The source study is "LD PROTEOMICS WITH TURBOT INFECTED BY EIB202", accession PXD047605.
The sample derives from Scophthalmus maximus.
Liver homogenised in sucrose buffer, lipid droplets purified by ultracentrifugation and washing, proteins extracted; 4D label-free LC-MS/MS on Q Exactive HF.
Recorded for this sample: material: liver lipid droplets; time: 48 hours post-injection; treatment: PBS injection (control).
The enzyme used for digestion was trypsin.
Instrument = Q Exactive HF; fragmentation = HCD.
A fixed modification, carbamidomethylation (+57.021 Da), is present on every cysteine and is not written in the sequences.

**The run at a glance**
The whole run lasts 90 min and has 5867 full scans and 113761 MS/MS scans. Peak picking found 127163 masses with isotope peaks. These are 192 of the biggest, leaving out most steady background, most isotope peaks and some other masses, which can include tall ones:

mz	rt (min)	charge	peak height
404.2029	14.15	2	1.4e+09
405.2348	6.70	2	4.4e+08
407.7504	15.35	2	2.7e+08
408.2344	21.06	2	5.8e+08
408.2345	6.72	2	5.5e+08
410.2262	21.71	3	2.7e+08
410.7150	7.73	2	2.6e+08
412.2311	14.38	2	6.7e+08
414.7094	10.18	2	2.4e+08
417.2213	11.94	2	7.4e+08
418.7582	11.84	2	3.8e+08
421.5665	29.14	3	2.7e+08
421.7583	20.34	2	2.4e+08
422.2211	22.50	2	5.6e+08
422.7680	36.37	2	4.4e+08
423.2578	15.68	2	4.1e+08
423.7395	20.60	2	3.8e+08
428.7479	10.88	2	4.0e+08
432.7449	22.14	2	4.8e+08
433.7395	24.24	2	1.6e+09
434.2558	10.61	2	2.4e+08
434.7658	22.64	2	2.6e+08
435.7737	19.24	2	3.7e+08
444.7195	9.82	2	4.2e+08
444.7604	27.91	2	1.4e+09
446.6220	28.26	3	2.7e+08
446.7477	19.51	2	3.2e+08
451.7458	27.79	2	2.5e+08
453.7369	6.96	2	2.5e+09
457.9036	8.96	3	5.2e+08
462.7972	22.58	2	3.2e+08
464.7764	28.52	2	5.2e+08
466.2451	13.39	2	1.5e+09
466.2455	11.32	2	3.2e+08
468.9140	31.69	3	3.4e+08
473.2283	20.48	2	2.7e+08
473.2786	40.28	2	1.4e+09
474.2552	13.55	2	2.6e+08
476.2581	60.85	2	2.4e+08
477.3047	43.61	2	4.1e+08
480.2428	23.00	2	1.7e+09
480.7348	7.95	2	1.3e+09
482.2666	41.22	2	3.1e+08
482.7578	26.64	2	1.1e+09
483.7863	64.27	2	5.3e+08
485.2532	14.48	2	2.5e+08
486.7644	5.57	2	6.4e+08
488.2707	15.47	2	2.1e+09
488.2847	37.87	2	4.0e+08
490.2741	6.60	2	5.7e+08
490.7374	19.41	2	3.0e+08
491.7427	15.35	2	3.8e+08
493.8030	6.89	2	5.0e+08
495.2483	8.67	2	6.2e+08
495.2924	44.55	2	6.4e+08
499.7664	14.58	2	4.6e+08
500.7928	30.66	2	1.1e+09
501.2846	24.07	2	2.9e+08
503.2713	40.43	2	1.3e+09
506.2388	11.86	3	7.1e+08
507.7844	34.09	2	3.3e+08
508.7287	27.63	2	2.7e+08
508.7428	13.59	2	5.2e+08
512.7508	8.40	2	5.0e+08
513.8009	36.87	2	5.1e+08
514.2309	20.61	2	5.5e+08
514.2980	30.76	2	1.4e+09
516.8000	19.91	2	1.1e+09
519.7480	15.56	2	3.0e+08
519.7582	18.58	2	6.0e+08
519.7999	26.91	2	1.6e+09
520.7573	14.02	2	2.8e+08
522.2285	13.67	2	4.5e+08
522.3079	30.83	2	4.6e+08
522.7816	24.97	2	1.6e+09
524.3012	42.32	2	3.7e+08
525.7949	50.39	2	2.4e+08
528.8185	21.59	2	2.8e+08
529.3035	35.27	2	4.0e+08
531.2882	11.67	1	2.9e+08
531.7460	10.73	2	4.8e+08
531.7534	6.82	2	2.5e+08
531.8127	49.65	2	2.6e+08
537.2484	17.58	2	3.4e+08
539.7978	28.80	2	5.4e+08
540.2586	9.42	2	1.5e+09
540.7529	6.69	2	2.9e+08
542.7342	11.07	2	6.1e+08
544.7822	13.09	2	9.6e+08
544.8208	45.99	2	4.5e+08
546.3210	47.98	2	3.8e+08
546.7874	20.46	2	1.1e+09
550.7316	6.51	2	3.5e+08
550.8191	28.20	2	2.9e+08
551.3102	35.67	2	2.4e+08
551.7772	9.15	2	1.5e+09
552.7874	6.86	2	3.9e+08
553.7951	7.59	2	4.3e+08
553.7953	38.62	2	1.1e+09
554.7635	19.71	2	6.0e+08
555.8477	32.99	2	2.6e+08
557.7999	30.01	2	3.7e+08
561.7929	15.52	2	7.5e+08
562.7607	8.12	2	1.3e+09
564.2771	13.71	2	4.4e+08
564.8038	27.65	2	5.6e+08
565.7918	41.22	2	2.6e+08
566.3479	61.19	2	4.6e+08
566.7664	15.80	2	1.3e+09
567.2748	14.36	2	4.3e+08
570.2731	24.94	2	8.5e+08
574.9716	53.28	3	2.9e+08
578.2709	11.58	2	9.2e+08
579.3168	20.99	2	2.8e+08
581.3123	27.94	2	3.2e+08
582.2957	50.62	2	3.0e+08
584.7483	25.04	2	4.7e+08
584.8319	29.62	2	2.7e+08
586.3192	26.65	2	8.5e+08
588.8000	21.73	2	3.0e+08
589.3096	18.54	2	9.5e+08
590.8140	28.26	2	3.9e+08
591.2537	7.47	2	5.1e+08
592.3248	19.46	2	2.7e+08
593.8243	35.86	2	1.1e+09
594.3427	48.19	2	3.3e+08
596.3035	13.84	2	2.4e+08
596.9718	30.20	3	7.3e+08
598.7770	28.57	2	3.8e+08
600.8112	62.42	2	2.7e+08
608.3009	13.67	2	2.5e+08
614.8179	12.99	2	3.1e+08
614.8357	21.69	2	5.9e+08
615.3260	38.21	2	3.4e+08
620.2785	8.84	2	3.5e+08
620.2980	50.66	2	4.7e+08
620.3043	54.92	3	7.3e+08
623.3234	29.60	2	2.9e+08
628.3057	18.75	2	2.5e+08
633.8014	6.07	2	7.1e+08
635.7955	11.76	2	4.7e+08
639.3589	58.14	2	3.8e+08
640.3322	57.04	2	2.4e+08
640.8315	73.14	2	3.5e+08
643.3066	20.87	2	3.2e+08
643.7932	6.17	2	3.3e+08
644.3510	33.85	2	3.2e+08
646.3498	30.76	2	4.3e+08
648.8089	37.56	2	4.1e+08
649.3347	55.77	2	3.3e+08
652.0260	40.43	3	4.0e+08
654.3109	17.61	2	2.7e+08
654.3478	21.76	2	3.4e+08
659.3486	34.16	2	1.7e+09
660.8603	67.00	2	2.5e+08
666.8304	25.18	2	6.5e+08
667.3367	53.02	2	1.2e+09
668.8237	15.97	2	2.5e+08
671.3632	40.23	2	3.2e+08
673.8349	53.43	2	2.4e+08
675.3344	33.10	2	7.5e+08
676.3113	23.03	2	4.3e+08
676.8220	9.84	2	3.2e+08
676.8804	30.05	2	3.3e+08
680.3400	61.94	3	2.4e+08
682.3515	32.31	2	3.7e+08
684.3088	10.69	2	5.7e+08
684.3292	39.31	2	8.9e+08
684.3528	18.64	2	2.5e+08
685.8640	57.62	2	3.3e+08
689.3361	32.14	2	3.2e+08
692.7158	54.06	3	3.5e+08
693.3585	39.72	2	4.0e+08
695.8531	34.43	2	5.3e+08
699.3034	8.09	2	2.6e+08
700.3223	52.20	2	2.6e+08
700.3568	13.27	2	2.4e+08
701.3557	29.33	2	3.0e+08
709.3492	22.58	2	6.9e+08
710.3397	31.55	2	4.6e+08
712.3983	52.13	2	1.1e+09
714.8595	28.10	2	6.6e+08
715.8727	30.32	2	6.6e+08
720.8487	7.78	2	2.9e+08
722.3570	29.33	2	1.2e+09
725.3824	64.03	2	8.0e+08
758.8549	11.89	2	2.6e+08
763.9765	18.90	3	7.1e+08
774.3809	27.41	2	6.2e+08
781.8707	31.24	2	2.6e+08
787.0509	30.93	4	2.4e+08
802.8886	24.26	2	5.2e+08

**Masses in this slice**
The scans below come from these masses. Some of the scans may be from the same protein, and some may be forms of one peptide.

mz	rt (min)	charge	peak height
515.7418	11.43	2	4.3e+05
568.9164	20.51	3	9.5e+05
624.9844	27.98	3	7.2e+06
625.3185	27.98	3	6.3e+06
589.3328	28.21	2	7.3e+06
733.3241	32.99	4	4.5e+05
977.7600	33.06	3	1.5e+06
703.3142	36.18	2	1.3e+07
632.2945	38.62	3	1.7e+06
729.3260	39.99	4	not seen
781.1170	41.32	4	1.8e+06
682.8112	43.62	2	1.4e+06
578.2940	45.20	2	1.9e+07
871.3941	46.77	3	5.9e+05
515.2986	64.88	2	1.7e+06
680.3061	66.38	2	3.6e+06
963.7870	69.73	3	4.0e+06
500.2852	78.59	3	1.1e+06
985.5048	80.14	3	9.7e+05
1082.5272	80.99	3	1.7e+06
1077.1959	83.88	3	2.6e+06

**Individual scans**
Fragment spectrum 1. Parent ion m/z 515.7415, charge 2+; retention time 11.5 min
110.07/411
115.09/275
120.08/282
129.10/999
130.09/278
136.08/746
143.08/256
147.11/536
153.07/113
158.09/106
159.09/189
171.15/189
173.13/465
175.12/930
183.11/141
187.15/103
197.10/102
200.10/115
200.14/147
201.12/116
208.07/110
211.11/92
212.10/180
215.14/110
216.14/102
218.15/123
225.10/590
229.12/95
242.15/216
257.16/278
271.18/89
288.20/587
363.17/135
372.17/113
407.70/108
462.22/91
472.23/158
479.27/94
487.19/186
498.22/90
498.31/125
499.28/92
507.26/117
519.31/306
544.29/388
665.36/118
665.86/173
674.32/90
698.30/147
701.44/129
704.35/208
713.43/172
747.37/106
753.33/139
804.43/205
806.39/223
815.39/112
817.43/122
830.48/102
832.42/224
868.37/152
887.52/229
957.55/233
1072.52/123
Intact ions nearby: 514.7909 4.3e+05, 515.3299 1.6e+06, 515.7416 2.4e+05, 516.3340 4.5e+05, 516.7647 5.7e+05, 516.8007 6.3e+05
Fragment matches: 110.07 imm H, 120.08 imm F, 129.10 y_1-H2O, 130.09 y_1-NH3, 147.11 y_1, 159.09 imm W, 197.10 a_2, 225.10 b_2, 372.17 b_3, 472.23 y_7^2, 487.19 b_4, 544.29 y_4, 806.39 y_6
Top hit: SHFDPNWK, probability 0.99
Source protein: Homogentisate 1,2-dioxygenase (hgd, A0A8D3EB98)

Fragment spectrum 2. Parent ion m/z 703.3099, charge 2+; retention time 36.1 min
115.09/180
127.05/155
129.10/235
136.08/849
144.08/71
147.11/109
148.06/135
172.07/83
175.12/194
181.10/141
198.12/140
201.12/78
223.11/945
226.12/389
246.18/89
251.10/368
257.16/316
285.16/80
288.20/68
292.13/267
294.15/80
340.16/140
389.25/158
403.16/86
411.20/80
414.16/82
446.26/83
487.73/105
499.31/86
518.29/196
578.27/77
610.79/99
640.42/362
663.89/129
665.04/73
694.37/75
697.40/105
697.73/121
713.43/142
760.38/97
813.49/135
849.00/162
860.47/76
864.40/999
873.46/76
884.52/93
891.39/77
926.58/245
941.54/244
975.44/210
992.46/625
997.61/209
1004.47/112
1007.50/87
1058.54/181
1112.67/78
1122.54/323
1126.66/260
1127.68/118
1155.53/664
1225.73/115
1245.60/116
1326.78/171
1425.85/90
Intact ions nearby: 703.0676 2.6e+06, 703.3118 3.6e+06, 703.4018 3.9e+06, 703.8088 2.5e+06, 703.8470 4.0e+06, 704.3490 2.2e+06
Fragment matches: 136.08 imm Y, 175.12 y_1, 223.11 a_2, 251.10 b_2, 288.20 y_2, 292.13 int YQ, 389.25 y_3, 414.16 b_3, 487.73 y_7-H2O^2, 518.29 y_4, 578.27 y_8^2, 864.40 y_6, 975.44 y_7-NH3, 992.46 y_7, 1155.53 y_8
Top hit: SYYQCWETLR, probability 0.90
Source protein: Homogentisate 1,2-dioxygenase (hgd, A0A8D3EB98)

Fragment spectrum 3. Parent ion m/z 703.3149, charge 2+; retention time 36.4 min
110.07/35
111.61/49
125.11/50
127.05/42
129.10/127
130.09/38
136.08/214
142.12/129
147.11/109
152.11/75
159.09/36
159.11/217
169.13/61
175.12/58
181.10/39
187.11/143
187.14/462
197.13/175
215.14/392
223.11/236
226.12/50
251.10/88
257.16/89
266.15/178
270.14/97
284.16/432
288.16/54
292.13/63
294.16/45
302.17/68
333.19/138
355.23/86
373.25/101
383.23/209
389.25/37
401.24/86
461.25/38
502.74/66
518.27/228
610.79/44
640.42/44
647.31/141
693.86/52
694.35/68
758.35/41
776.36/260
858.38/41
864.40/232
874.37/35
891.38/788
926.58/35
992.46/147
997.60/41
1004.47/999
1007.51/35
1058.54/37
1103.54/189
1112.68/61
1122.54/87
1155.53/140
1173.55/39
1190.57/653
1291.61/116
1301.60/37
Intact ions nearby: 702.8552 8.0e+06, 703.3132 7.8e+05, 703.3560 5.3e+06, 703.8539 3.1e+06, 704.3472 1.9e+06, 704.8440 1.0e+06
Same precursor as scan 2 and at about the same time. The peaks in common include that scan's b_2, y_1, y_3, y_6, y_7 and y_8.
Fragment matches: 136.08 imm Y, 159.09 imm W, 175.12 y_1, 223.11 a_2, 251.10 b_2, 389.25 y_3, 864.40 y_6, 992.46 y_7, 1155.53 y_8
Top hit: SYYQCWETLR, probability 0.90
Source protein: Homogentisate 1,2-dioxygenase (hgd, A0A8D3EB98)

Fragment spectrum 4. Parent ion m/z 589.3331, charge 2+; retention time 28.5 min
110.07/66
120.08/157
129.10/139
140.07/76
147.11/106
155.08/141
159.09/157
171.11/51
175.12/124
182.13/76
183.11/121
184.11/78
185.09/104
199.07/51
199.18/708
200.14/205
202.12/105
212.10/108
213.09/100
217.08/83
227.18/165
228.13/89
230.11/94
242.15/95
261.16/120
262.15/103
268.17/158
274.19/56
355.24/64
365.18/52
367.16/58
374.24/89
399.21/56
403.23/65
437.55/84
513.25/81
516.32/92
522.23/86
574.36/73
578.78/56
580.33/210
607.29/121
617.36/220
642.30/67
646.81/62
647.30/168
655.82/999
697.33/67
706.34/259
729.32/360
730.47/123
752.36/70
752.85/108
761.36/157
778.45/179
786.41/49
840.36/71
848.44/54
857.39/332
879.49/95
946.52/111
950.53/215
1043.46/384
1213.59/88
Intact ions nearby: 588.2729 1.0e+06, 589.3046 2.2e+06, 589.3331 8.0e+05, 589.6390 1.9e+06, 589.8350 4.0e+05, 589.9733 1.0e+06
Fragment matches: 120.08 imm F, 129.10 y_1-H2O, 147.11 y_1, 200.14 a_2, 228.13 b_2, 261.16 y_2, 374.24 y_3, 574.36 y_5, 580.33 precursor-H2O^2, 778.45 y_7, 786.41 b_8-H2O, 879.49 y_8, 950.53 y_9
Top hit: QVATGFTVINK, probability 0.99
Source protein: Homogentisate 1,2-dioxygenase (hgd, A0A8D3EB98)
Likely also present: IIQTPGLWQSENHSR, charge 3, m/z 589.30; its peaks: 175.12 y_1, 227.18 b_2, 262.15 y_2, 355.24 b_3, 399.21 y_3, 513.25 y_4, 642.30 y_5, 729.32 y_6, 857.39 y_7, 1043.46 y_8

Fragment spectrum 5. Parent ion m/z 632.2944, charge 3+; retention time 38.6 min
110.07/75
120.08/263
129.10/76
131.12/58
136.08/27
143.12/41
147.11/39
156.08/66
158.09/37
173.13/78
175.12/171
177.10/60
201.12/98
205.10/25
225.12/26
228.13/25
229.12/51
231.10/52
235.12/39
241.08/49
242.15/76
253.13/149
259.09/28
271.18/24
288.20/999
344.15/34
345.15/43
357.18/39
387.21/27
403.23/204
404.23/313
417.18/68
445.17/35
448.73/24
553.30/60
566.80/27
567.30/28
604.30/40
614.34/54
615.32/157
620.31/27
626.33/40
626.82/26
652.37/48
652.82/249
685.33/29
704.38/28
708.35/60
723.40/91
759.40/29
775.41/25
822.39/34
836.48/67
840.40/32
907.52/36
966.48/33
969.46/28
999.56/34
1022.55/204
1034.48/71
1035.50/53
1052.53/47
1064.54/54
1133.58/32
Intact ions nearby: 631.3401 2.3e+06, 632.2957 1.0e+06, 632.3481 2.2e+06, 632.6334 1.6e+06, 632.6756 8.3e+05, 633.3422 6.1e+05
Fragment matches: 110.07 imm H, 120.08 imm F, 156.08 y_1, 231.10 a_2, 235.12 y_2-H2O, 241.08 b_2-H2O, 253.13 y_2, 259.09 b_2, 445.17 b_4-H2O, 604.30 y_12^2, 652.82 y_13^2, 685.33 y_6, 708.35 y_14-NH3^2, 822.39 y_7
Top hit: EEGFQPGGASLHSIMTPH, probability 0.90
Source protein: Homogentisate 1,2-dioxygenase (hgd, A0A8D3EB98)

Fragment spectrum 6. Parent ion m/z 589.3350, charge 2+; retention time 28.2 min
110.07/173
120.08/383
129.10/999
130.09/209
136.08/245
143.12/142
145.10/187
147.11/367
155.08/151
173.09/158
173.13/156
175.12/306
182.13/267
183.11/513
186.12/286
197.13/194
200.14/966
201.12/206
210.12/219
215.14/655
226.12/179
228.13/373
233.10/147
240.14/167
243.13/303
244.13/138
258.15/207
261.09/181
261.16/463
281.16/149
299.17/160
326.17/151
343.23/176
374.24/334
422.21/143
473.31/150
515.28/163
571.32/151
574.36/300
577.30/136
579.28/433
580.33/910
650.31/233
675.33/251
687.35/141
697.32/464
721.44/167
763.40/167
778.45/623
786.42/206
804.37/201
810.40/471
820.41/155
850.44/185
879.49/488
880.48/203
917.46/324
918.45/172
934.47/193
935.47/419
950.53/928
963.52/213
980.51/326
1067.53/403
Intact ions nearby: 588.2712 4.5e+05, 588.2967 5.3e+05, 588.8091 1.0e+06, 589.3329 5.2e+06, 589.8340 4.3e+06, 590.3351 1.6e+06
The same precursor as scan 4 and at about the same time. Recurring here: that scan's b_2, y_1, y_2, y_3, y_5, y_7, y_8 and y_9.
Fragment matches: 120.08 imm F, 129.10 y_1-H2O, 130.09 y_1-NH3, 147.11 y_1, 200.14 a_2, 210.12 b_2-H2O, 228.13 b_2, 244.13 y_2-NH3, 261.16 y_2, 281.16 b_3-H2O, 299.17 b_3, 374.24 y_3, 473.31 y_4, 574.36 y_5, 580.33 precursor-H2O^2, 687.35 b_7-H2O, 778.45 y_7, 786.42 b_8-H2O, 879.49 y_8, 950.53 y_9
Top hit: QVATGFTVINK, probability 0.99
Source protein: Homogentisate 1,2-dioxygenase (hgd, A0A8D3EB98)

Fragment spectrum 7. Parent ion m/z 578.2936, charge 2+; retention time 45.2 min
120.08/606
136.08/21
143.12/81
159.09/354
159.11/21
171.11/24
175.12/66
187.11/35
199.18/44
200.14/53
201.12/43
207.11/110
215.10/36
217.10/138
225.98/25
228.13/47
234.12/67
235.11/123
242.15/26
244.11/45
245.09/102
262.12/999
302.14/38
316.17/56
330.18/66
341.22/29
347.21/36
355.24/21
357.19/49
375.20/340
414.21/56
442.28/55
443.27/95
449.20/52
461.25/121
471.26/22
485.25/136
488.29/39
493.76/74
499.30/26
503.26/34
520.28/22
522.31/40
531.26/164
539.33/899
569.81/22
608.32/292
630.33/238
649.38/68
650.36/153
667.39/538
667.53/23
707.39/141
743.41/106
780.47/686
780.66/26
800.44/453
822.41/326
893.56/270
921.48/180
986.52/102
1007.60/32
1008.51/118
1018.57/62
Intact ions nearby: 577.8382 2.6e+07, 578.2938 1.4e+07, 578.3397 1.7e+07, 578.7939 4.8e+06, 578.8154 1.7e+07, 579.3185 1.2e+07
Fragment matches: 120.08 imm F, 175.12 y_1, 207.11 a_2, 217.10 b_2-H2O, 235.11 b_2, 302.14 int SVD, 316.17 b_3-H2O, 449.20 b_4, 461.25 y_4, 608.32 y_5, 707.39 y_6, 822.41 y_7, 921.48 y_8, 1008.51 y_9
Top hit: FSVDVFGQTR, probability 0.99
Source protein: Homogentisate 1,2-dioxygenase (hgd, A0A8D3EB98)
Likely also present: FNIIQPGPIR, charge 2, m/z 577.84; its peaks: 262.12 b_2, 375.20 b_3, 442.28 y_4, 488.29 b_4, 539.33 y_5, 667.39 y_6, 780.47 y_7, 893.56 y_8, 1007.60 y_9

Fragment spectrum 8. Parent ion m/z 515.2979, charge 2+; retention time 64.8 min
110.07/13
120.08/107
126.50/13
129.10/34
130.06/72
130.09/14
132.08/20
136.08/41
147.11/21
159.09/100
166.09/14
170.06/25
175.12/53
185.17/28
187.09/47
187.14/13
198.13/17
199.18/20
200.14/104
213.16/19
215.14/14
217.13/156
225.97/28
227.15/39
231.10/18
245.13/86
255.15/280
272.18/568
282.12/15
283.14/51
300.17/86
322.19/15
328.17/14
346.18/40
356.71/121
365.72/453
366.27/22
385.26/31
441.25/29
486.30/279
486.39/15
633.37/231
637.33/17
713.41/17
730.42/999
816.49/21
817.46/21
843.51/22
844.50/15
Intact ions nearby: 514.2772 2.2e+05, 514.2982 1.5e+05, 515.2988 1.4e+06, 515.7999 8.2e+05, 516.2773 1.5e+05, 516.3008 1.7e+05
Fragment matches: 120.08 imm F, 159.09 imm W, 175.12 y_1, 217.13 int PF-CO, 245.13 int PF, 255.15 y_2-NH3, 272.18 y_2, 300.17 b_2, 328.17 int PFT-H2O, 346.18 int PFT, 356.71 y_6-H2O^2, 365.72 y_6^2, 385.26 y_3, 486.30 y_4, 633.37 y_5, 730.42 y_6, 843.51 y_7
Top hit: WLPFTIPR, probability 0.99
Source protein: Homogentisate 1,2-dioxygenase (hgd, A0A8D3EB98)

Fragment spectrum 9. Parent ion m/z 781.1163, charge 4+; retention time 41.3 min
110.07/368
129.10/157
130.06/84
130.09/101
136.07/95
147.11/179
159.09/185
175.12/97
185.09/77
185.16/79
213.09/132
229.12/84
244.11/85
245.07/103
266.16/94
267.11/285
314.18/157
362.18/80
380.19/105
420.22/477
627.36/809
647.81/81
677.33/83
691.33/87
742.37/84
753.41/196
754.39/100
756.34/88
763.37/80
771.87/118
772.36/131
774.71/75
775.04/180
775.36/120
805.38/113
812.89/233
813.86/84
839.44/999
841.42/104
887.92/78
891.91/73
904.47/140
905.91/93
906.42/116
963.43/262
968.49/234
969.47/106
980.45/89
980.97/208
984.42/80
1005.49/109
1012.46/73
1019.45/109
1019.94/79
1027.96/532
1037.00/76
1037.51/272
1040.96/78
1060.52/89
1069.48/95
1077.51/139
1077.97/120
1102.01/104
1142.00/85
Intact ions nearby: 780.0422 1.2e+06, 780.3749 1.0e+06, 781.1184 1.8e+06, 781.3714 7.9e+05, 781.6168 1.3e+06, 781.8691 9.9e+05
Fragment matches: 110.07 imm H, 159.09 imm W, 175.12 y_1, 185.09 int PD-CO, 213.09 int PD, 229.12 int EV, 266.16 b_2, 314.18 y_5^2, 420.22 y_7^2, 627.36 y_5, 647.81 b_12^2, 691.33 b_13^2, 753.41 b_7, 812.89 b_15^2, 839.44 y_7, 905.91 b_16^2, 963.43 b_17^2, 968.49 y_8, 1019.45 b_18-NH3^2, 1027.96 b_18^2, 1142.00 b_20^2
Top hit: HKPFTAAPCGNLSENWDEVEPDPNQLR, probability 0.90
Source protein: Homogentisate 1,2-dioxygenase (hgd, A0A8D3EB98)

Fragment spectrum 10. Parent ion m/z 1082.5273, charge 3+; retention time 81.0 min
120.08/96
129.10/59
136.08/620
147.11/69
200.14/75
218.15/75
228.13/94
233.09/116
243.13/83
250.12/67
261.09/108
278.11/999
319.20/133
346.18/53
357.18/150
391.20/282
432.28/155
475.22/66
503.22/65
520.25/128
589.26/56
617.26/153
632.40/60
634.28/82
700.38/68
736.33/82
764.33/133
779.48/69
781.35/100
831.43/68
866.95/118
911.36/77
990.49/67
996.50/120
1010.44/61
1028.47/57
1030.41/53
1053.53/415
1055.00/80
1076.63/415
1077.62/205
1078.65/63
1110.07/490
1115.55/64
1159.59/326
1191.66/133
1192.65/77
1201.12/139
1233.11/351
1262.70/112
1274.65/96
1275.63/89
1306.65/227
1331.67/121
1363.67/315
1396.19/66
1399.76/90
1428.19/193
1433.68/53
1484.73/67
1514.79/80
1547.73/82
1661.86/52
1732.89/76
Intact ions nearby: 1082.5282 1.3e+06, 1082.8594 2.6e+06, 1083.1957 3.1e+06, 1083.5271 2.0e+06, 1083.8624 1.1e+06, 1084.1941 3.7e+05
Fragment matches: 120.08 imm F, 129.10 y_1-H2O, 136.08 imm Y, 147.11 y_1, 200.14 y_2-H2O, 218.15 y_2, 228.13 int NL, 243.13 int LE, 250.12 a_2, 261.09 b_2-NH3, 278.11 b_2, 319.20 y_3, 357.18 int NLE, 391.20 b_3, 432.28 y_4, 503.22 b_4-NH3, 617.26 b_5-NH3, 632.40 y_6, 634.28 b_5, 700.38 y_13^2, 764.33 b_6-NH3, 781.35 b_6, 831.43 y_15^2, 866.95 y_16^2, 911.36 b_7-NH3, 996.50 y_18^2, 1010.44 b_8-NH3, 1053.53 y_19^2, 1076.63 y_10, 1110.07 y_20^2, 1159.59 y_21^2, 1191.66 y_11, 1201.12 y_22-CH4SO^2, 1233.11 y_22^2, 1262.70 y_12, 1274.65 y_23-CH4SO^2, 1306.65 y_23^2, 1331.67 y_24-CH4SO^2, 1363.67 y_24^2, 1396.19 y_25-CH4SO^2, 1399.76 y_13, 1428.19 y_25^2, 1484.73 y_26^2, 1514.79 y_14, 1661.86 y_15, 1732.89 y_16
Top hit: YNLENFM[+15.9949]VINCVAFDHADPSIFTVLTAK, probability 0.99
Source protein: Homogentisate 1,2-dioxygenase (hgd, A0A8D3EB98)

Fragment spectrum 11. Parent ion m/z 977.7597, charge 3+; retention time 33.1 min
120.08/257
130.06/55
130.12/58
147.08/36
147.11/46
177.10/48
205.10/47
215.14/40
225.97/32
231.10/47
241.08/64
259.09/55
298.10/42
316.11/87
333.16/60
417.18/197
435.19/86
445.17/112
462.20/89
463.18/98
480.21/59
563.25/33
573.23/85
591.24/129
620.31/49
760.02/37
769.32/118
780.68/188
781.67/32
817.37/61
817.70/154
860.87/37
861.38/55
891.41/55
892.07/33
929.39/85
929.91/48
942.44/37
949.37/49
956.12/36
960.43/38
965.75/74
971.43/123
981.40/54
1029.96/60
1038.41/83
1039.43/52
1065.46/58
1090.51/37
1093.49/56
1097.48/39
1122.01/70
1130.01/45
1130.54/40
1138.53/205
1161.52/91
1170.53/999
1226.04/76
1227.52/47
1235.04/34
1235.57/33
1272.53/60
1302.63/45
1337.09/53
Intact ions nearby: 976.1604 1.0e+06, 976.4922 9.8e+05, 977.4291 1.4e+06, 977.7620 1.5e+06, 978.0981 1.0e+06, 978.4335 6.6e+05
Fragment matches: 120.08 imm F, 147.11 y_1, 177.10 int GF-CO, 205.10 int GF, 231.10 a_2, 241.08 b_2-H2O, 259.09 b_2, 298.10 b_3-H2O, 316.11 b_3, 333.16 int GFQ, 435.19 a_4, 445.17 b_4-H2O, 462.20 int EGFQ, 463.18 b_4, 563.25 a_5, 573.23 b_5-H2O, 591.24 b_5, 769.32 y_6, 860.87 y_15^2, 861.38 y_15^2 isotope, 891.41 y_25^3, 929.39 y_16^2, 971.43 precursor-H2O^3, 981.40 y_8, 1038.41 y_9, 1093.49 y_20^2, 1122.01 y_21^2, 1138.53 y_22-CH4SO^2, 1161.52 y_22-H2O^2, 1170.53 y_22^2, 1226.04 y_23-NH3^2, 1272.53 y_11
Top hit: EEGFQPGGASLHSIM[+15.9949]TPHGPDGECFEK selected as M+1, probability 0.85
Source protein: Homogentisate 1,2-dioxygenase (hgd, A0A8D3EB98)

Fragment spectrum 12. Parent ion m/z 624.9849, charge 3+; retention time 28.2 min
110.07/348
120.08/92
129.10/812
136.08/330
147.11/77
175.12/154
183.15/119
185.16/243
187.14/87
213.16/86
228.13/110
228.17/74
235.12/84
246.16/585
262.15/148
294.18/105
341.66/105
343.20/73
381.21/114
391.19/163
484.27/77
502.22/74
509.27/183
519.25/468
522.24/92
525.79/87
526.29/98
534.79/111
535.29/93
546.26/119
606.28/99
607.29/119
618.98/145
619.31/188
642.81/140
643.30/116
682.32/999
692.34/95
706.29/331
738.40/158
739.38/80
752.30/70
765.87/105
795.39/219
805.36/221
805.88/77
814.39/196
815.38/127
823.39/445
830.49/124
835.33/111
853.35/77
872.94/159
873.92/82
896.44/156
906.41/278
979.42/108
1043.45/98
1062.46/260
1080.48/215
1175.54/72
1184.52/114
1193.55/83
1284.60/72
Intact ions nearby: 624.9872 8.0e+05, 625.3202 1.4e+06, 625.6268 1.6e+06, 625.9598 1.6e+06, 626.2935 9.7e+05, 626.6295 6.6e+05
Fragment matches: 110.07 imm H, 120.08 imm F, 175.12 y_1, 228.17 b_2, 246.16 y_2, 343.20 b_3, 484.27 b_9^2, 522.24 y_10^2, 525.79 b_10-H2O^2, 526.29 b_10-NH3^2, 534.79 b_10^2, 546.26 y_6, 607.29 y_12^2, 618.98 precursor-H2O^3, 619.31 precursor-NH3^3, 642.81 y_13^2, 692.34 y_14^2, 706.29 y_7, 765.87 y_15^2, 805.36 y_8, 805.88 b_16-NH3^2, 814.39 b_16^2, 823.39 y_16^2, 830.49 b_8, 872.94 y_17^2, 906.41 y_9, 1043.45 y_10, 1284.60 y_13
Top hit: KVDFVAGLHTVCGAGDAR, probability 0.99
Source protein: Homogentisate 1,2-dioxygenase (hgd, A0A8D3EB98)
Likely also present: LNPHWDSETLYQESR, charge 3, m/z 625.63; its peaks: 228.13 b_2, 262.15 y_2, 391.19 y_3, 519.25 y_4, 682.32 y_5, 795.39 y_6, 896.44 y_7, 979.42 b_8, 1193.55 b_10

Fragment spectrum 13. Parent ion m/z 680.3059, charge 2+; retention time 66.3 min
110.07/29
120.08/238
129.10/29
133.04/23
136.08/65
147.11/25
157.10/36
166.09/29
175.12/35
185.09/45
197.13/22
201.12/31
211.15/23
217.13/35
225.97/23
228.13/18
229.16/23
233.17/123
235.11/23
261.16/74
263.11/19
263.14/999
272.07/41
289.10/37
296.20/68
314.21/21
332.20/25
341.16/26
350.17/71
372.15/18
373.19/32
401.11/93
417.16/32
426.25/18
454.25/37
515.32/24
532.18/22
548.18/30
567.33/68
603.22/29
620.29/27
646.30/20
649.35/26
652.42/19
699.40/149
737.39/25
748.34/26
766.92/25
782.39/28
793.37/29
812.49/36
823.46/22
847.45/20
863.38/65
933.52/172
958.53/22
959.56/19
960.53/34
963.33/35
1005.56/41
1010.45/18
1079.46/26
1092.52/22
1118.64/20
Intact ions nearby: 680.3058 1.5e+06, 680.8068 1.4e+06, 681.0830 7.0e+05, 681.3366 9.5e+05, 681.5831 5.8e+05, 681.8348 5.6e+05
Fragment matches: 120.08 imm F, 133.04 imm C(cam), 157.10 int SP-CO, 166.09 y_1, 185.09 int SP, 233.17 a_2, 235.11 int FS, 261.16 b_2, 263.14 y_2, 289.10 int CQ, 332.20 b_3, 350.17 y_3, 372.15 int QQD, 417.16 int CQQ, 532.18 int CQQD, 620.29 b_5, 748.34 b_6, 863.38 b_7, 1010.45 b_8, 1079.46 b_9-H2O
Top hit: LFACQQDFSPF, probability 0.99
Source protein: Homogentisate 1,2-dioxygenase (hgd, A0A8D3EB98)

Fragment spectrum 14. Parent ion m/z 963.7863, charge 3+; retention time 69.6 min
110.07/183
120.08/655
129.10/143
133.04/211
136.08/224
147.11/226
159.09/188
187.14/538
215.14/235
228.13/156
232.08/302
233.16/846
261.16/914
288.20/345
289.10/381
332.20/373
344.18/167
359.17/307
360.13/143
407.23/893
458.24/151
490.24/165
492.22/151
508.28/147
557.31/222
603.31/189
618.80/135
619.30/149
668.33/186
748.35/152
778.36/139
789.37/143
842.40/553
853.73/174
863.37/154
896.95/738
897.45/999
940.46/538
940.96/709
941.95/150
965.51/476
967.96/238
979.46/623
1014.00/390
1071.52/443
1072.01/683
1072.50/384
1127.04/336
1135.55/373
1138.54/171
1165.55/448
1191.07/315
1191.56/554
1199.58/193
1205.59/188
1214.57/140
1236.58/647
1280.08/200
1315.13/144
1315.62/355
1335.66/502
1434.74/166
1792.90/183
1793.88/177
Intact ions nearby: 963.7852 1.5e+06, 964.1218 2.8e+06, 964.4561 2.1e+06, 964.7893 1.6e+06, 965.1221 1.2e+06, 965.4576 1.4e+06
Against scan 13, this peptide measures about 1529.74 Da heavier. Shared peaks include scan 13's b_2, b_3, b_6 and b_7. Shifted by that mass: that scan's y_2 to 1792.90 (y_15 here).
Fragment matches: 110.07 imm H, 120.08 imm F, 129.10 y_1-H2O, 133.04 imm C(cam), 136.08 imm Y, 147.11 y_1, 159.09 imm W, 232.08 int AC, 233.16 a_2, 261.16 b_2, 289.10 int CQ, 332.20 b_3, 359.17 int PFN, 407.23 y_3, 458.24 int PFNV, 490.24 y_8^2, 492.22 b_4, 508.28 y_4, 557.31 int PFNVV, 618.80 y_10^2, 619.30 y_10^2 isotope, 668.33 y_11^2, 748.35 b_6, 842.40 y_7, 863.37 b_7, 896.95 y_15^2, 897.45 y_15^2 isotope, 940.46 y_16^2, 940.96 y_16^2 isotope, 979.46 y_8, 1014.00 y_17^2, 1071.52 y_18^2, 1127.04 y_19-NH3^2, 1135.55 y_19^2, 1165.55 y_9, 1199.58 y_20^2, 1236.58 y_10, 1335.66 y_11, 1792.90 y_15
Top hit: LFACQQDFSPFNVVAWHGNYTPYK, probability 0.99
Source protein: Homogentisate 1,2-dioxygenase (hgd, A0A8D3EB98)

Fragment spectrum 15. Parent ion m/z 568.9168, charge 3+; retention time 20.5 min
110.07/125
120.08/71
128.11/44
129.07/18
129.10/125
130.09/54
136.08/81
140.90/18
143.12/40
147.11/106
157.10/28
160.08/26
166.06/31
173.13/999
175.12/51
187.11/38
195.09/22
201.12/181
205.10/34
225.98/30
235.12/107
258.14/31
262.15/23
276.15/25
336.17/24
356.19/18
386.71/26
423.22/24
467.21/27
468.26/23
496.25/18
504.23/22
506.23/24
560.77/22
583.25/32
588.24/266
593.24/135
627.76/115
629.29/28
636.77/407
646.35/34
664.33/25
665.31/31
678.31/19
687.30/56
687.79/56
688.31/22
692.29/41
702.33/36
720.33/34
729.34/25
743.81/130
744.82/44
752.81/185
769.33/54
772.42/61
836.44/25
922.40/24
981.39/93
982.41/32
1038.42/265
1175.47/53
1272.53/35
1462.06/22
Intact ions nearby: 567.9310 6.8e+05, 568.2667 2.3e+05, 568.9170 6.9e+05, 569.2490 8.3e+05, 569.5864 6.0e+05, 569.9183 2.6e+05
Fragment matches: 110.07 imm H, 120.08 imm F, 129.10 y_1-H2O, 130.09 y_1-NH3, 147.11 y_1, 173.13 a_2, 195.09 int HG, 201.12 b_2, 235.12 int PH, 258.14 y_2-H2O, 276.15 y_2, 423.22 y_3, 583.25 y_4, 588.24 y_10^2, 627.76 y_11-H2O^2, 636.77 y_11^2, 687.30 y_12^2, 687.79 y_12^2 isotope, 743.81 y_13-H2O^2, 752.81 y_13^2, 769.33 y_6, 981.39 y_8, 1038.42 y_9, 1175.47 y_10, 1272.53 y_11
Top hit: SIMTPHGPDGECFEK, probability 0.99
Source protein: Homogentisate 1,2-dioxygenase (hgd, A0A8D3EB98)

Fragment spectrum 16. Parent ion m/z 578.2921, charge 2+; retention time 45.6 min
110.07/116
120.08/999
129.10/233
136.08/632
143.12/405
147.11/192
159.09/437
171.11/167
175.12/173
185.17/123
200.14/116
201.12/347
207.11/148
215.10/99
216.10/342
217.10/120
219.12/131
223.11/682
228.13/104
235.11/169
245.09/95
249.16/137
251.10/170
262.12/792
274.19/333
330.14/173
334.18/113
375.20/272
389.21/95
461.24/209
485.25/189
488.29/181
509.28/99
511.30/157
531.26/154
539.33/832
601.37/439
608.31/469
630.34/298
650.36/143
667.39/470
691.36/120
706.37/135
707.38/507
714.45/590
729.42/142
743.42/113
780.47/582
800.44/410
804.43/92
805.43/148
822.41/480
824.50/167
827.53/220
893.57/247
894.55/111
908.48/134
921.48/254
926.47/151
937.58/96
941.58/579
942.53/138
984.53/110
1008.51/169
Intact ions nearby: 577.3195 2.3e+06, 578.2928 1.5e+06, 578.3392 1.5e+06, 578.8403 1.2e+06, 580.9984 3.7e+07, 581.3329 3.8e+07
The same precursor as scan 7 and at about the same time. Recurring here: scan 7's b_2, y_1, y_4, y_5, y_6, y_7, y_8 and y_9.
Fragment matches: 120.08 imm F, 175.12 y_1, 207.11 a_2, 217.10 b_2-H2O, 235.11 b_2, 334.18 b_3, 461.24 y_4, 608.31 y_5, 707.38 y_6, 822.41 y_7, 921.48 y_8, 1008.51 y_9
Top hit: FSVDVFGQTR, probability 0.99
Source protein: Homogentisate 1,2-dioxygenase (hgd, A0A8D3EB98)
Likely also present: FNIIQPGPIR, charge 2, m/z 577.84; its peaks: 262.12 b_2, 375.20 b_3, 488.29 b_4, 539.33 y_5, 667.39 y_6, 780.47 y_7

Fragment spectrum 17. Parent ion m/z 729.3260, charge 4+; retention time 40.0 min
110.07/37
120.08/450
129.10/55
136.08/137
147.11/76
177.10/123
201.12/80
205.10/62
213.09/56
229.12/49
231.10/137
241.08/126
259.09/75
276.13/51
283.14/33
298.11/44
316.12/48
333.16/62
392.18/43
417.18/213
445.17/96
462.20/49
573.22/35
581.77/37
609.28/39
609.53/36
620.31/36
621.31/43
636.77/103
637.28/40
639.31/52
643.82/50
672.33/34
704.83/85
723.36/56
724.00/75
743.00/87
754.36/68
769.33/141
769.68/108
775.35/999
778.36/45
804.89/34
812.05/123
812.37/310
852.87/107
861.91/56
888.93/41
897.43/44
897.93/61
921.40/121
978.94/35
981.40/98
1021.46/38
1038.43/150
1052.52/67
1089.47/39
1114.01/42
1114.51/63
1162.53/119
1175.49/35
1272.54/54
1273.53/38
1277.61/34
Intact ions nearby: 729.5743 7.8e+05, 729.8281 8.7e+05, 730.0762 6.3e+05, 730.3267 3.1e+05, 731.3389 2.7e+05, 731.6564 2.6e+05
Compared with scan 5, the neutral mass is about 1019.41 Da heavier. Shared peaks include scan 5's b_2. Shifted by that mass, divided by the ion's charge: that scan's y_1 to 1175.49 (y_10 here), y_2 to 1272.54 (y_11 here), y_12^2 to 1114.01 (y_21^2 here), y_13^2 to 1162.53 (y_22^2 here).
Fragment matches: 110.07 imm H, 120.08 imm F, 129.10 y_1-H2O, 147.11 y_1, 177.10 int GF-CO, 201.12 int SL, 205.10 int GF, 213.09 int PD, 231.10 a_2, 241.08 b_2-H2O, 259.09 b_2, 276.13 int FQ, 283.14 int QPG, 298.11 b_3-H2O, 316.12 b_3, 333.16 int GFQ, 445.17 b_4-H2O, 462.20 int EGFQ, 573.22 b_5-H2O, 636.77 y_11^2, 724.00 y_20^3, 743.00 y_21^3, 769.33 y_6, 775.35 y_22^3, 852.87 y_15^2, 921.40 y_16^2, 981.40 y_8, 1021.46 y_18^2, 1038.43 y_9, 1114.01 y_21^2, 1114.51 y_21^2 isotope, 1162.53 y_22^2, 1175.49 y_10, 1272.54 y_11
Top hit: EEGFQPGGASLHSIMTPHGPDGECFEK, probability 0.99
Source protein: Homogentisate 1,2-dioxygenase (hgd, A0A8D3EB98)

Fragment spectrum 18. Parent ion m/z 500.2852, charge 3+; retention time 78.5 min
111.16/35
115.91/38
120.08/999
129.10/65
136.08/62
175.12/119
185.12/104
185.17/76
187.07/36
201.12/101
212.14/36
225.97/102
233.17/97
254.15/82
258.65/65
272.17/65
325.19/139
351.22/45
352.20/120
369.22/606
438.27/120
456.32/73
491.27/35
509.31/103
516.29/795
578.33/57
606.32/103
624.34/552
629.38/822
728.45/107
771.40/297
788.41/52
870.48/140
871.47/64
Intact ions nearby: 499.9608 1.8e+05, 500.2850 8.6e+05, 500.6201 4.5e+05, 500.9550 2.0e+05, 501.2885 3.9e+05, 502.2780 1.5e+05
Fragment matches: 120.08 imm F, 175.12 y_1, 185.12 y_3^2, 254.15 b_3, 258.65 y_4^2, 272.17 y_2, 325.19 b_4, 352.20 y_3-NH3, 369.22 y_3, 438.27 b_5, 509.31 b_6, 516.29 y_4, 606.32 b_7-H2O, 624.34 b_7, 629.38 y_5, 728.45 y_6, 771.40 b_8, 870.48 b_9
Top hit: PGVAIADFVIFPPR, probability 0.99
Source protein: Homogentisate 1,2-dioxygenase (hgd, A0A8D3EB98)

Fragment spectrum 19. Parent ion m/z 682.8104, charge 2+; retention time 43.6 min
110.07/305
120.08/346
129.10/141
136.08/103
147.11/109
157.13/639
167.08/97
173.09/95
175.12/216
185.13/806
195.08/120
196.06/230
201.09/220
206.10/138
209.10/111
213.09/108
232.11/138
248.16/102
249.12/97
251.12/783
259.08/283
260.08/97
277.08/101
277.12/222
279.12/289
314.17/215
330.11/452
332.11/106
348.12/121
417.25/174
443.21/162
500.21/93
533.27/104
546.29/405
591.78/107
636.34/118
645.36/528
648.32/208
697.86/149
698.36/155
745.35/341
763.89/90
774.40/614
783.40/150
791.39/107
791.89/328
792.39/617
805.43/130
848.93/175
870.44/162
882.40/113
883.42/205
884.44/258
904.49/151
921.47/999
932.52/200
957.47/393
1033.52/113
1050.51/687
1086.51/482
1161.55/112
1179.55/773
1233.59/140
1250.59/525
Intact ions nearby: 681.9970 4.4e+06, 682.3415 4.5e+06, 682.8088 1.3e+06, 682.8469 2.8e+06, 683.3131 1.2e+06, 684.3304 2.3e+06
Fragment matches: 120.08 imm F, 129.10 y_1-H2O, 147.11 y_1, 248.16 y_2, 251.12 a_2, 279.12 b_2, 636.34 y_6, 783.40 y_7, 870.44 y_8, 957.47 y_9, 1086.51 y_10, 1233.59 y_11
Top hit: MFESSFSMAVTK, probability 0.90
Source protein: Homogentisate 1,2-dioxygenase (hgd, A0A8D3EB98)

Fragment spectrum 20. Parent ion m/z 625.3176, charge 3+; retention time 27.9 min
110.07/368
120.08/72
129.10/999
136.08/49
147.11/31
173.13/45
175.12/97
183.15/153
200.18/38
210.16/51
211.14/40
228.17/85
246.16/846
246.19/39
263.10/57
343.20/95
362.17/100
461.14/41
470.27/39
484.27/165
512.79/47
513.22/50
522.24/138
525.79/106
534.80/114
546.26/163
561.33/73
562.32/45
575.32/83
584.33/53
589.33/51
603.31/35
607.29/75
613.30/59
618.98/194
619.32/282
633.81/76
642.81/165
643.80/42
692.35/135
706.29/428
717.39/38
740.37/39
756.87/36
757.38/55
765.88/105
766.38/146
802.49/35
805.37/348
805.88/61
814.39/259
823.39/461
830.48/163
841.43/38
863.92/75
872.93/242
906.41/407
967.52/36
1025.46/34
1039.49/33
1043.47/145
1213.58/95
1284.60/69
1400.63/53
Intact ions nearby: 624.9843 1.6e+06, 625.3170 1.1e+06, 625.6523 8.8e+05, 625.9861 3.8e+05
Fragment matches: 110.07 imm H, 120.08 imm F, 175.12 y_1, 200.18 a_2, 210.16 b_2-H2O, 211.14 b_2-NH3, 228.17 b_2, 246.16 y_2, 263.10 int DF, 343.20 b_3, 362.17 int VDF, 484.27 b_9^2, 513.22 y_10-H2O^2, 522.24 y_10^2, 525.79 b_10-H2O^2, 534.80 b_10^2, 546.26 y_6, 575.32 b_11-H2O^2, 584.33 b_11^2, 589.33 b_5, 607.29 y_12^2, 618.98 precursor-H2O^3, 619.32 precursor-NH3^3, 633.81 y_13-H2O^2, 642.81 y_13^2, 692.35 y_14^2, 706.29 y_7, 717.39 b_7, 756.87 b_15^2, 757.38 y_15-NH3^2, 765.88 y_15^2, 766.38 y_15^2 isotope, 802.49 a_8, 805.37 y_8, 805.88 b_16-NH3^2, 814.39 b_16^2, 823.39 y_16^2, 830.48 b_8, 863.92 y_17-H2O^2, 872.93 y_17^2, 906.41 y_9, 967.52 b_9, 1025.46 y_10-H2O, 1043.47 y_10, 1213.58 y_12, 1284.60 y_13
Top hit: KVDFVAGLHTVCGAGDAR selected as M+1, probability 0.99
Source protein: Homogentisate 1,2-dioxygenase (hgd, A0A8D3EB98)

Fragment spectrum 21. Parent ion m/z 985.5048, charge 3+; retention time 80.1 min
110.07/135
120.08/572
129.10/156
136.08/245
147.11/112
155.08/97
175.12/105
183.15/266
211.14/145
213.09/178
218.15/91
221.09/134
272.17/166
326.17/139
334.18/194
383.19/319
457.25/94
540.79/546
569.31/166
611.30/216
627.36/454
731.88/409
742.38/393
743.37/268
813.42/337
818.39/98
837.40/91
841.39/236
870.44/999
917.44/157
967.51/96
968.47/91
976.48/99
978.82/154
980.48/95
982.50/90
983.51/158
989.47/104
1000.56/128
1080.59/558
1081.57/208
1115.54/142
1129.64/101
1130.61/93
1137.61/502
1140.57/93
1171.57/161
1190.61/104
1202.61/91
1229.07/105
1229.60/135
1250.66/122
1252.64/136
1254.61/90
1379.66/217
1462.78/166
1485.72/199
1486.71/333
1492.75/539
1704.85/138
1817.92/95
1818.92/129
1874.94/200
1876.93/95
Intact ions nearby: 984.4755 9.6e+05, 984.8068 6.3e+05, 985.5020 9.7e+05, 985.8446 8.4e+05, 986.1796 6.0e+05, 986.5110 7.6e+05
Fragment matches: 110.07 imm H, 120.08 imm F, 136.08 imm Y, 155.08 int GP, 175.12 y_1, 183.15 int LP-CO, 211.14 int LP, 213.09 int PD, 221.09 b_2, 272.17 y_2, 326.17 int LPD, 334.18 b_3, 383.19 int PDLG, 457.25 y_4, 540.79 y_11^2, 569.31 y_12^2, 627.36 y_6, 731.88 y_15^2, 742.38 y_7, 813.42 y_8, 870.44 y_9, 1080.59 y_11, 1137.61 y_12, 1140.57 y_22^2, 1379.66 b_12, 1462.78 y_15, 1492.75 b_13, 1704.85 b_15, 1817.92 b_16, 1818.92 b_16 isotope, 1874.94 b_17
Top hit: GYILEVYGAHFELPDLGPIGAN[+0.9840]GLANPR, probability 0.99
Source protein: Homogentisate 1,2-dioxygenase (hgd, A0A8D3EB98)

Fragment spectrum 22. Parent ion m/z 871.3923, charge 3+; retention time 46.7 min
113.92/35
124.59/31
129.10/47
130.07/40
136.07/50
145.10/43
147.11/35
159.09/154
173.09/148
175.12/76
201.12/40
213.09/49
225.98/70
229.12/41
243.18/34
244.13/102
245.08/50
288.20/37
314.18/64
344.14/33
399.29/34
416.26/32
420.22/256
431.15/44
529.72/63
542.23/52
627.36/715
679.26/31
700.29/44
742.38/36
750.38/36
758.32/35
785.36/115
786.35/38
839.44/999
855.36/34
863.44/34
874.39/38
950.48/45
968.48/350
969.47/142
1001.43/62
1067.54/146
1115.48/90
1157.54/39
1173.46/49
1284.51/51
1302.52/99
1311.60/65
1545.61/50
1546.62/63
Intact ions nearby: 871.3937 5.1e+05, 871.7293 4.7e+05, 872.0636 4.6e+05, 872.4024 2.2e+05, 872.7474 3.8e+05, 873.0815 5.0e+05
Compared with scan 9, this peptide measures about 509.28 Da lighter. The peaks in common include that scan's y_1, y_5, y_5^2, y_7, y_7^2 and y_8. Moved by the same mass: that scan's b_7 to 244.13 (b_3 here).
Fragment matches: 145.10 a_2, 159.09 imm W, 173.09 b_2, 175.12 y_1, 201.12 int LS, 213.09 int PD, 229.12 int EV, 244.13 b_3, 245.08 int DE, 288.20 y_2, 314.18 y_5^2, 416.26 y_3, 420.22 y_7^2, 431.15 int WDE, 627.36 y_5, 742.38 y_6, 785.36 b_8, 839.44 y_7, 855.36 b_9-NH3, 950.48 y_8-H2O, 968.48 y_8, 1001.43 b_10, 1067.54 y_9, 1115.48 b_11
Top hit: TAAPCGNLSENWDEVEPDPNQLR, probability 0.99
Source protein: Homogentisate 1,2-dioxygenase (hgd, A0A8D3EB98)

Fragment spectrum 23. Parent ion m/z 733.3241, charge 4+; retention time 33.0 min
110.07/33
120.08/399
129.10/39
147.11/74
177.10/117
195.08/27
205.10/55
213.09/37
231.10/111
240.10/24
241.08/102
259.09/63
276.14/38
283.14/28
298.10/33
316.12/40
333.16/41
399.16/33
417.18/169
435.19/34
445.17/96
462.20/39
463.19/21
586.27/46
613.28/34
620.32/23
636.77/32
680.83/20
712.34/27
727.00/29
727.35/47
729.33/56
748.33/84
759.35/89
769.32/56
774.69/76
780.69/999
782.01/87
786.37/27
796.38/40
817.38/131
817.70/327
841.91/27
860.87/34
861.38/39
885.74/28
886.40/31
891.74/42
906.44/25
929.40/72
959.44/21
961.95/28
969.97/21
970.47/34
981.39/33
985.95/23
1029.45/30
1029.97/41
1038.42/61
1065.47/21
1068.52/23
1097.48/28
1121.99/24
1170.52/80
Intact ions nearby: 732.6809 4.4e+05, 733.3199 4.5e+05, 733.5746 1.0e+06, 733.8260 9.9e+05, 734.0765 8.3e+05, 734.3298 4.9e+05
Relative to scan 17, this peptide measures about 15.99 Da heavier. The peaks in common include that scan's b_2, b_3, y_1, y_6, y_8, y_9 and y_11^2. Shifted by that mass, divided by the ion's charge: that scan's y_15^2 to 860.87, y_16^2 to 929.40, y_18^2 to 1029.45, y_20^3 to 729.33, y_21^2 to 1121.99.
Fragment matches: 110.07 imm H, 120.08 imm F, 129.10 y_1-H2O, 147.11 y_1, 177.10 int GF-CO, 205.10 int GF, 213.09 int PD, 231.10 a_2, 241.08 b_2-H2O, 259.09 b_2, 276.14 int FQ, 283.14 int QPG, 298.10 b_3-H2O, 316.12 b_3, 333.16 int GFQ, 435.19 a_4, 445.17 b_4-H2O, 462.20 int EGFQ, 463.19 b_4, 636.77 y_11^2, 729.33 y_20^3, 748.33 y_21^3, 769.32 y_6, 780.69 y_22^3, 860.87 y_15^2, 929.40 y_16^2, 981.39 y_8, 985.95 y_17^2, 1029.45 y_18^2, 1038.42 y_9, 1121.99 y_21^2, 1170.52 y_22^2
Top hit: EEGFQPGGASLHSIM[+15.9949]TPHGPDGECFEK, probability 0.99
Source protein: Homogentisate 1,2-dioxygenase (hgd, A0A8D3EB98)

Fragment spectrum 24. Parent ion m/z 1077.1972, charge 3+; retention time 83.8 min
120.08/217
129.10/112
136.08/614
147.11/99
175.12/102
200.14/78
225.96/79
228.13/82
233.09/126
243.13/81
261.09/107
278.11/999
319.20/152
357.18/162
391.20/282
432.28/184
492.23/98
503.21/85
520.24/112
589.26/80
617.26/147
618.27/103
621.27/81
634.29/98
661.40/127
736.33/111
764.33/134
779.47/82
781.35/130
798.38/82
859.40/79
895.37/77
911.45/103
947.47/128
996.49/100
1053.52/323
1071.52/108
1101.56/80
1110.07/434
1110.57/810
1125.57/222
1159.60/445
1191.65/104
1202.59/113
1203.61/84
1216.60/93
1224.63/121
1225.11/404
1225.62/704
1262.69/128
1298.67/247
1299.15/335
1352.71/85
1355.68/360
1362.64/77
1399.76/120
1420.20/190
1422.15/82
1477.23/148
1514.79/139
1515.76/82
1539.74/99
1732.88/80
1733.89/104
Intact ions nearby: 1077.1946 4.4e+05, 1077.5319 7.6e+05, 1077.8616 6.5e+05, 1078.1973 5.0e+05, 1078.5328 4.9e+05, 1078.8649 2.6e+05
Compared with scan 10, this peptide measures about 15.99 Da lighter. Recurring here: that scan's y_12, y_13, y_14, y_16, y_18^2, y_19^2, y_20^2 and y_21^2. Shifted by that mass, divided by the ion's charge: that scan's y_22^2 to 1225.11, y_23^2 to 1298.67, y_24^2 to 1355.68, y_25^2 to 1420.20.
Fragment matches: 120.08 imm F, 129.10 y_1-H2O, 136.08 imm Y, 147.11 y_1, 200.14 y_2-H2O, 228.13 int NL, 243.13 int LE, 261.09 b_2-NH3, 278.11 b_2, 319.20 y_3, 357.18 int NLE, 391.20 b_3, 432.28 y_4, 503.21 b_4-NH3, 520.24 b_4, 617.26 b_5-NH3, 634.29 b_5, 764.33 b_6-NH3, 779.47 y_7, 781.35 b_6, 895.37 b_7-NH3, 996.49 y_18^2, 1053.52 y_19^2, 1071.52 precursor-NH3^3, 1101.56 y_20-NH3^2, 1110.07 y_20^2, 1110.57 y_20^2 isotope, 1159.60 y_21^2, 1191.65 y_11, 1216.60 y_22-NH3^2, 1225.11 y_22^2, 1225.62 y_22^2 isotope, 1262.69 y_12, 1298.67 y_23^2, 1355.68 y_24^2, 1399.76 y_13, 1420.20 y_25^2, 1514.79 y_14, 1732.88 y_16, 1733.89 y_16 isotope
Top hit: YNLENFMVINCVAFDHADPSIFTVLTAK, probability 0.99
Source protein: Homogentisate 1,2-dioxygenase (hgd, A0A8D3EB98)

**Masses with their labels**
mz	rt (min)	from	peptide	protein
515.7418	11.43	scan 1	SHFDPNWK	hgd
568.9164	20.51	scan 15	SIMTPHGPDGECFEK	hgd
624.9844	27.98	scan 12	KVDFVAGLHTVCGAGDAR	hgd
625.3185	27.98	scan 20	KVDFVAGLHTVCGAGDAR selected as M+1	hgd
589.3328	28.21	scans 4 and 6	QVATGFTVINK	hgd
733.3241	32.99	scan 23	EEGFQPGGASLHSIM[+15.9949]TPHGPDGECFEK	hgd
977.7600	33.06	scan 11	EEGFQPGGASLHSIM[+15.9949]TPHGPDGECFEK selected as M+1	hgd
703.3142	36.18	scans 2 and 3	SYYQCWETLR	hgd
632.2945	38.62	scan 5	EEGFQPGGASLHSIMTPH	hgd
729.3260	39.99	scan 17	EEGFQPGGASLHSIMTPHGPDGECFEK	hgd
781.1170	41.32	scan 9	HKPFTAAPCGNLSENWDEVEPDPNQLR	hgd
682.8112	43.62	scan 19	MFESSFSMAVTK	hgd
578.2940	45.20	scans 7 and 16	FSVDVFGQTR	hgd
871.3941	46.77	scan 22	TAAPCGNLSENWDEVEPDPNQLR	hgd
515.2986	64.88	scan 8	WLPFTIPR	hgd
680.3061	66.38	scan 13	LFACQQDFSPF	hgd
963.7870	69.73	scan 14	LFACQQDFSPFNVVAWHGNYTPYK	hgd
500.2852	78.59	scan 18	PGVAIADFVIFPPR	hgd
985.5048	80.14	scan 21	GYILEVYGAHFELPDLGPIGAN[+0.9840]GLANPR	hgd
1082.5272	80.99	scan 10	YNLENFM[+15.9949]VINCVAFDHADPSIFTVLTAK	hgd
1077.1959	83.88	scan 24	YNLENFMVINCVAFDHADPSIFTVLTAK	hgd

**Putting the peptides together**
- Scans 1, 2, 3, 4, 5, 6, 7, 8, 9, 10, 11, 12, 13, 14, 15, 16, 17, 18, 19, 20, 21, 22, 23 and 24: 17 peptides of Homogentisate 1,2-dioxygenase (hgd, A0A8D3EB98). These scans cover residues 109-143, 148-165, 227-264, 277-287, 292-343, 347-360, 393-419, 438-449 and 461-478 of its 482 residues.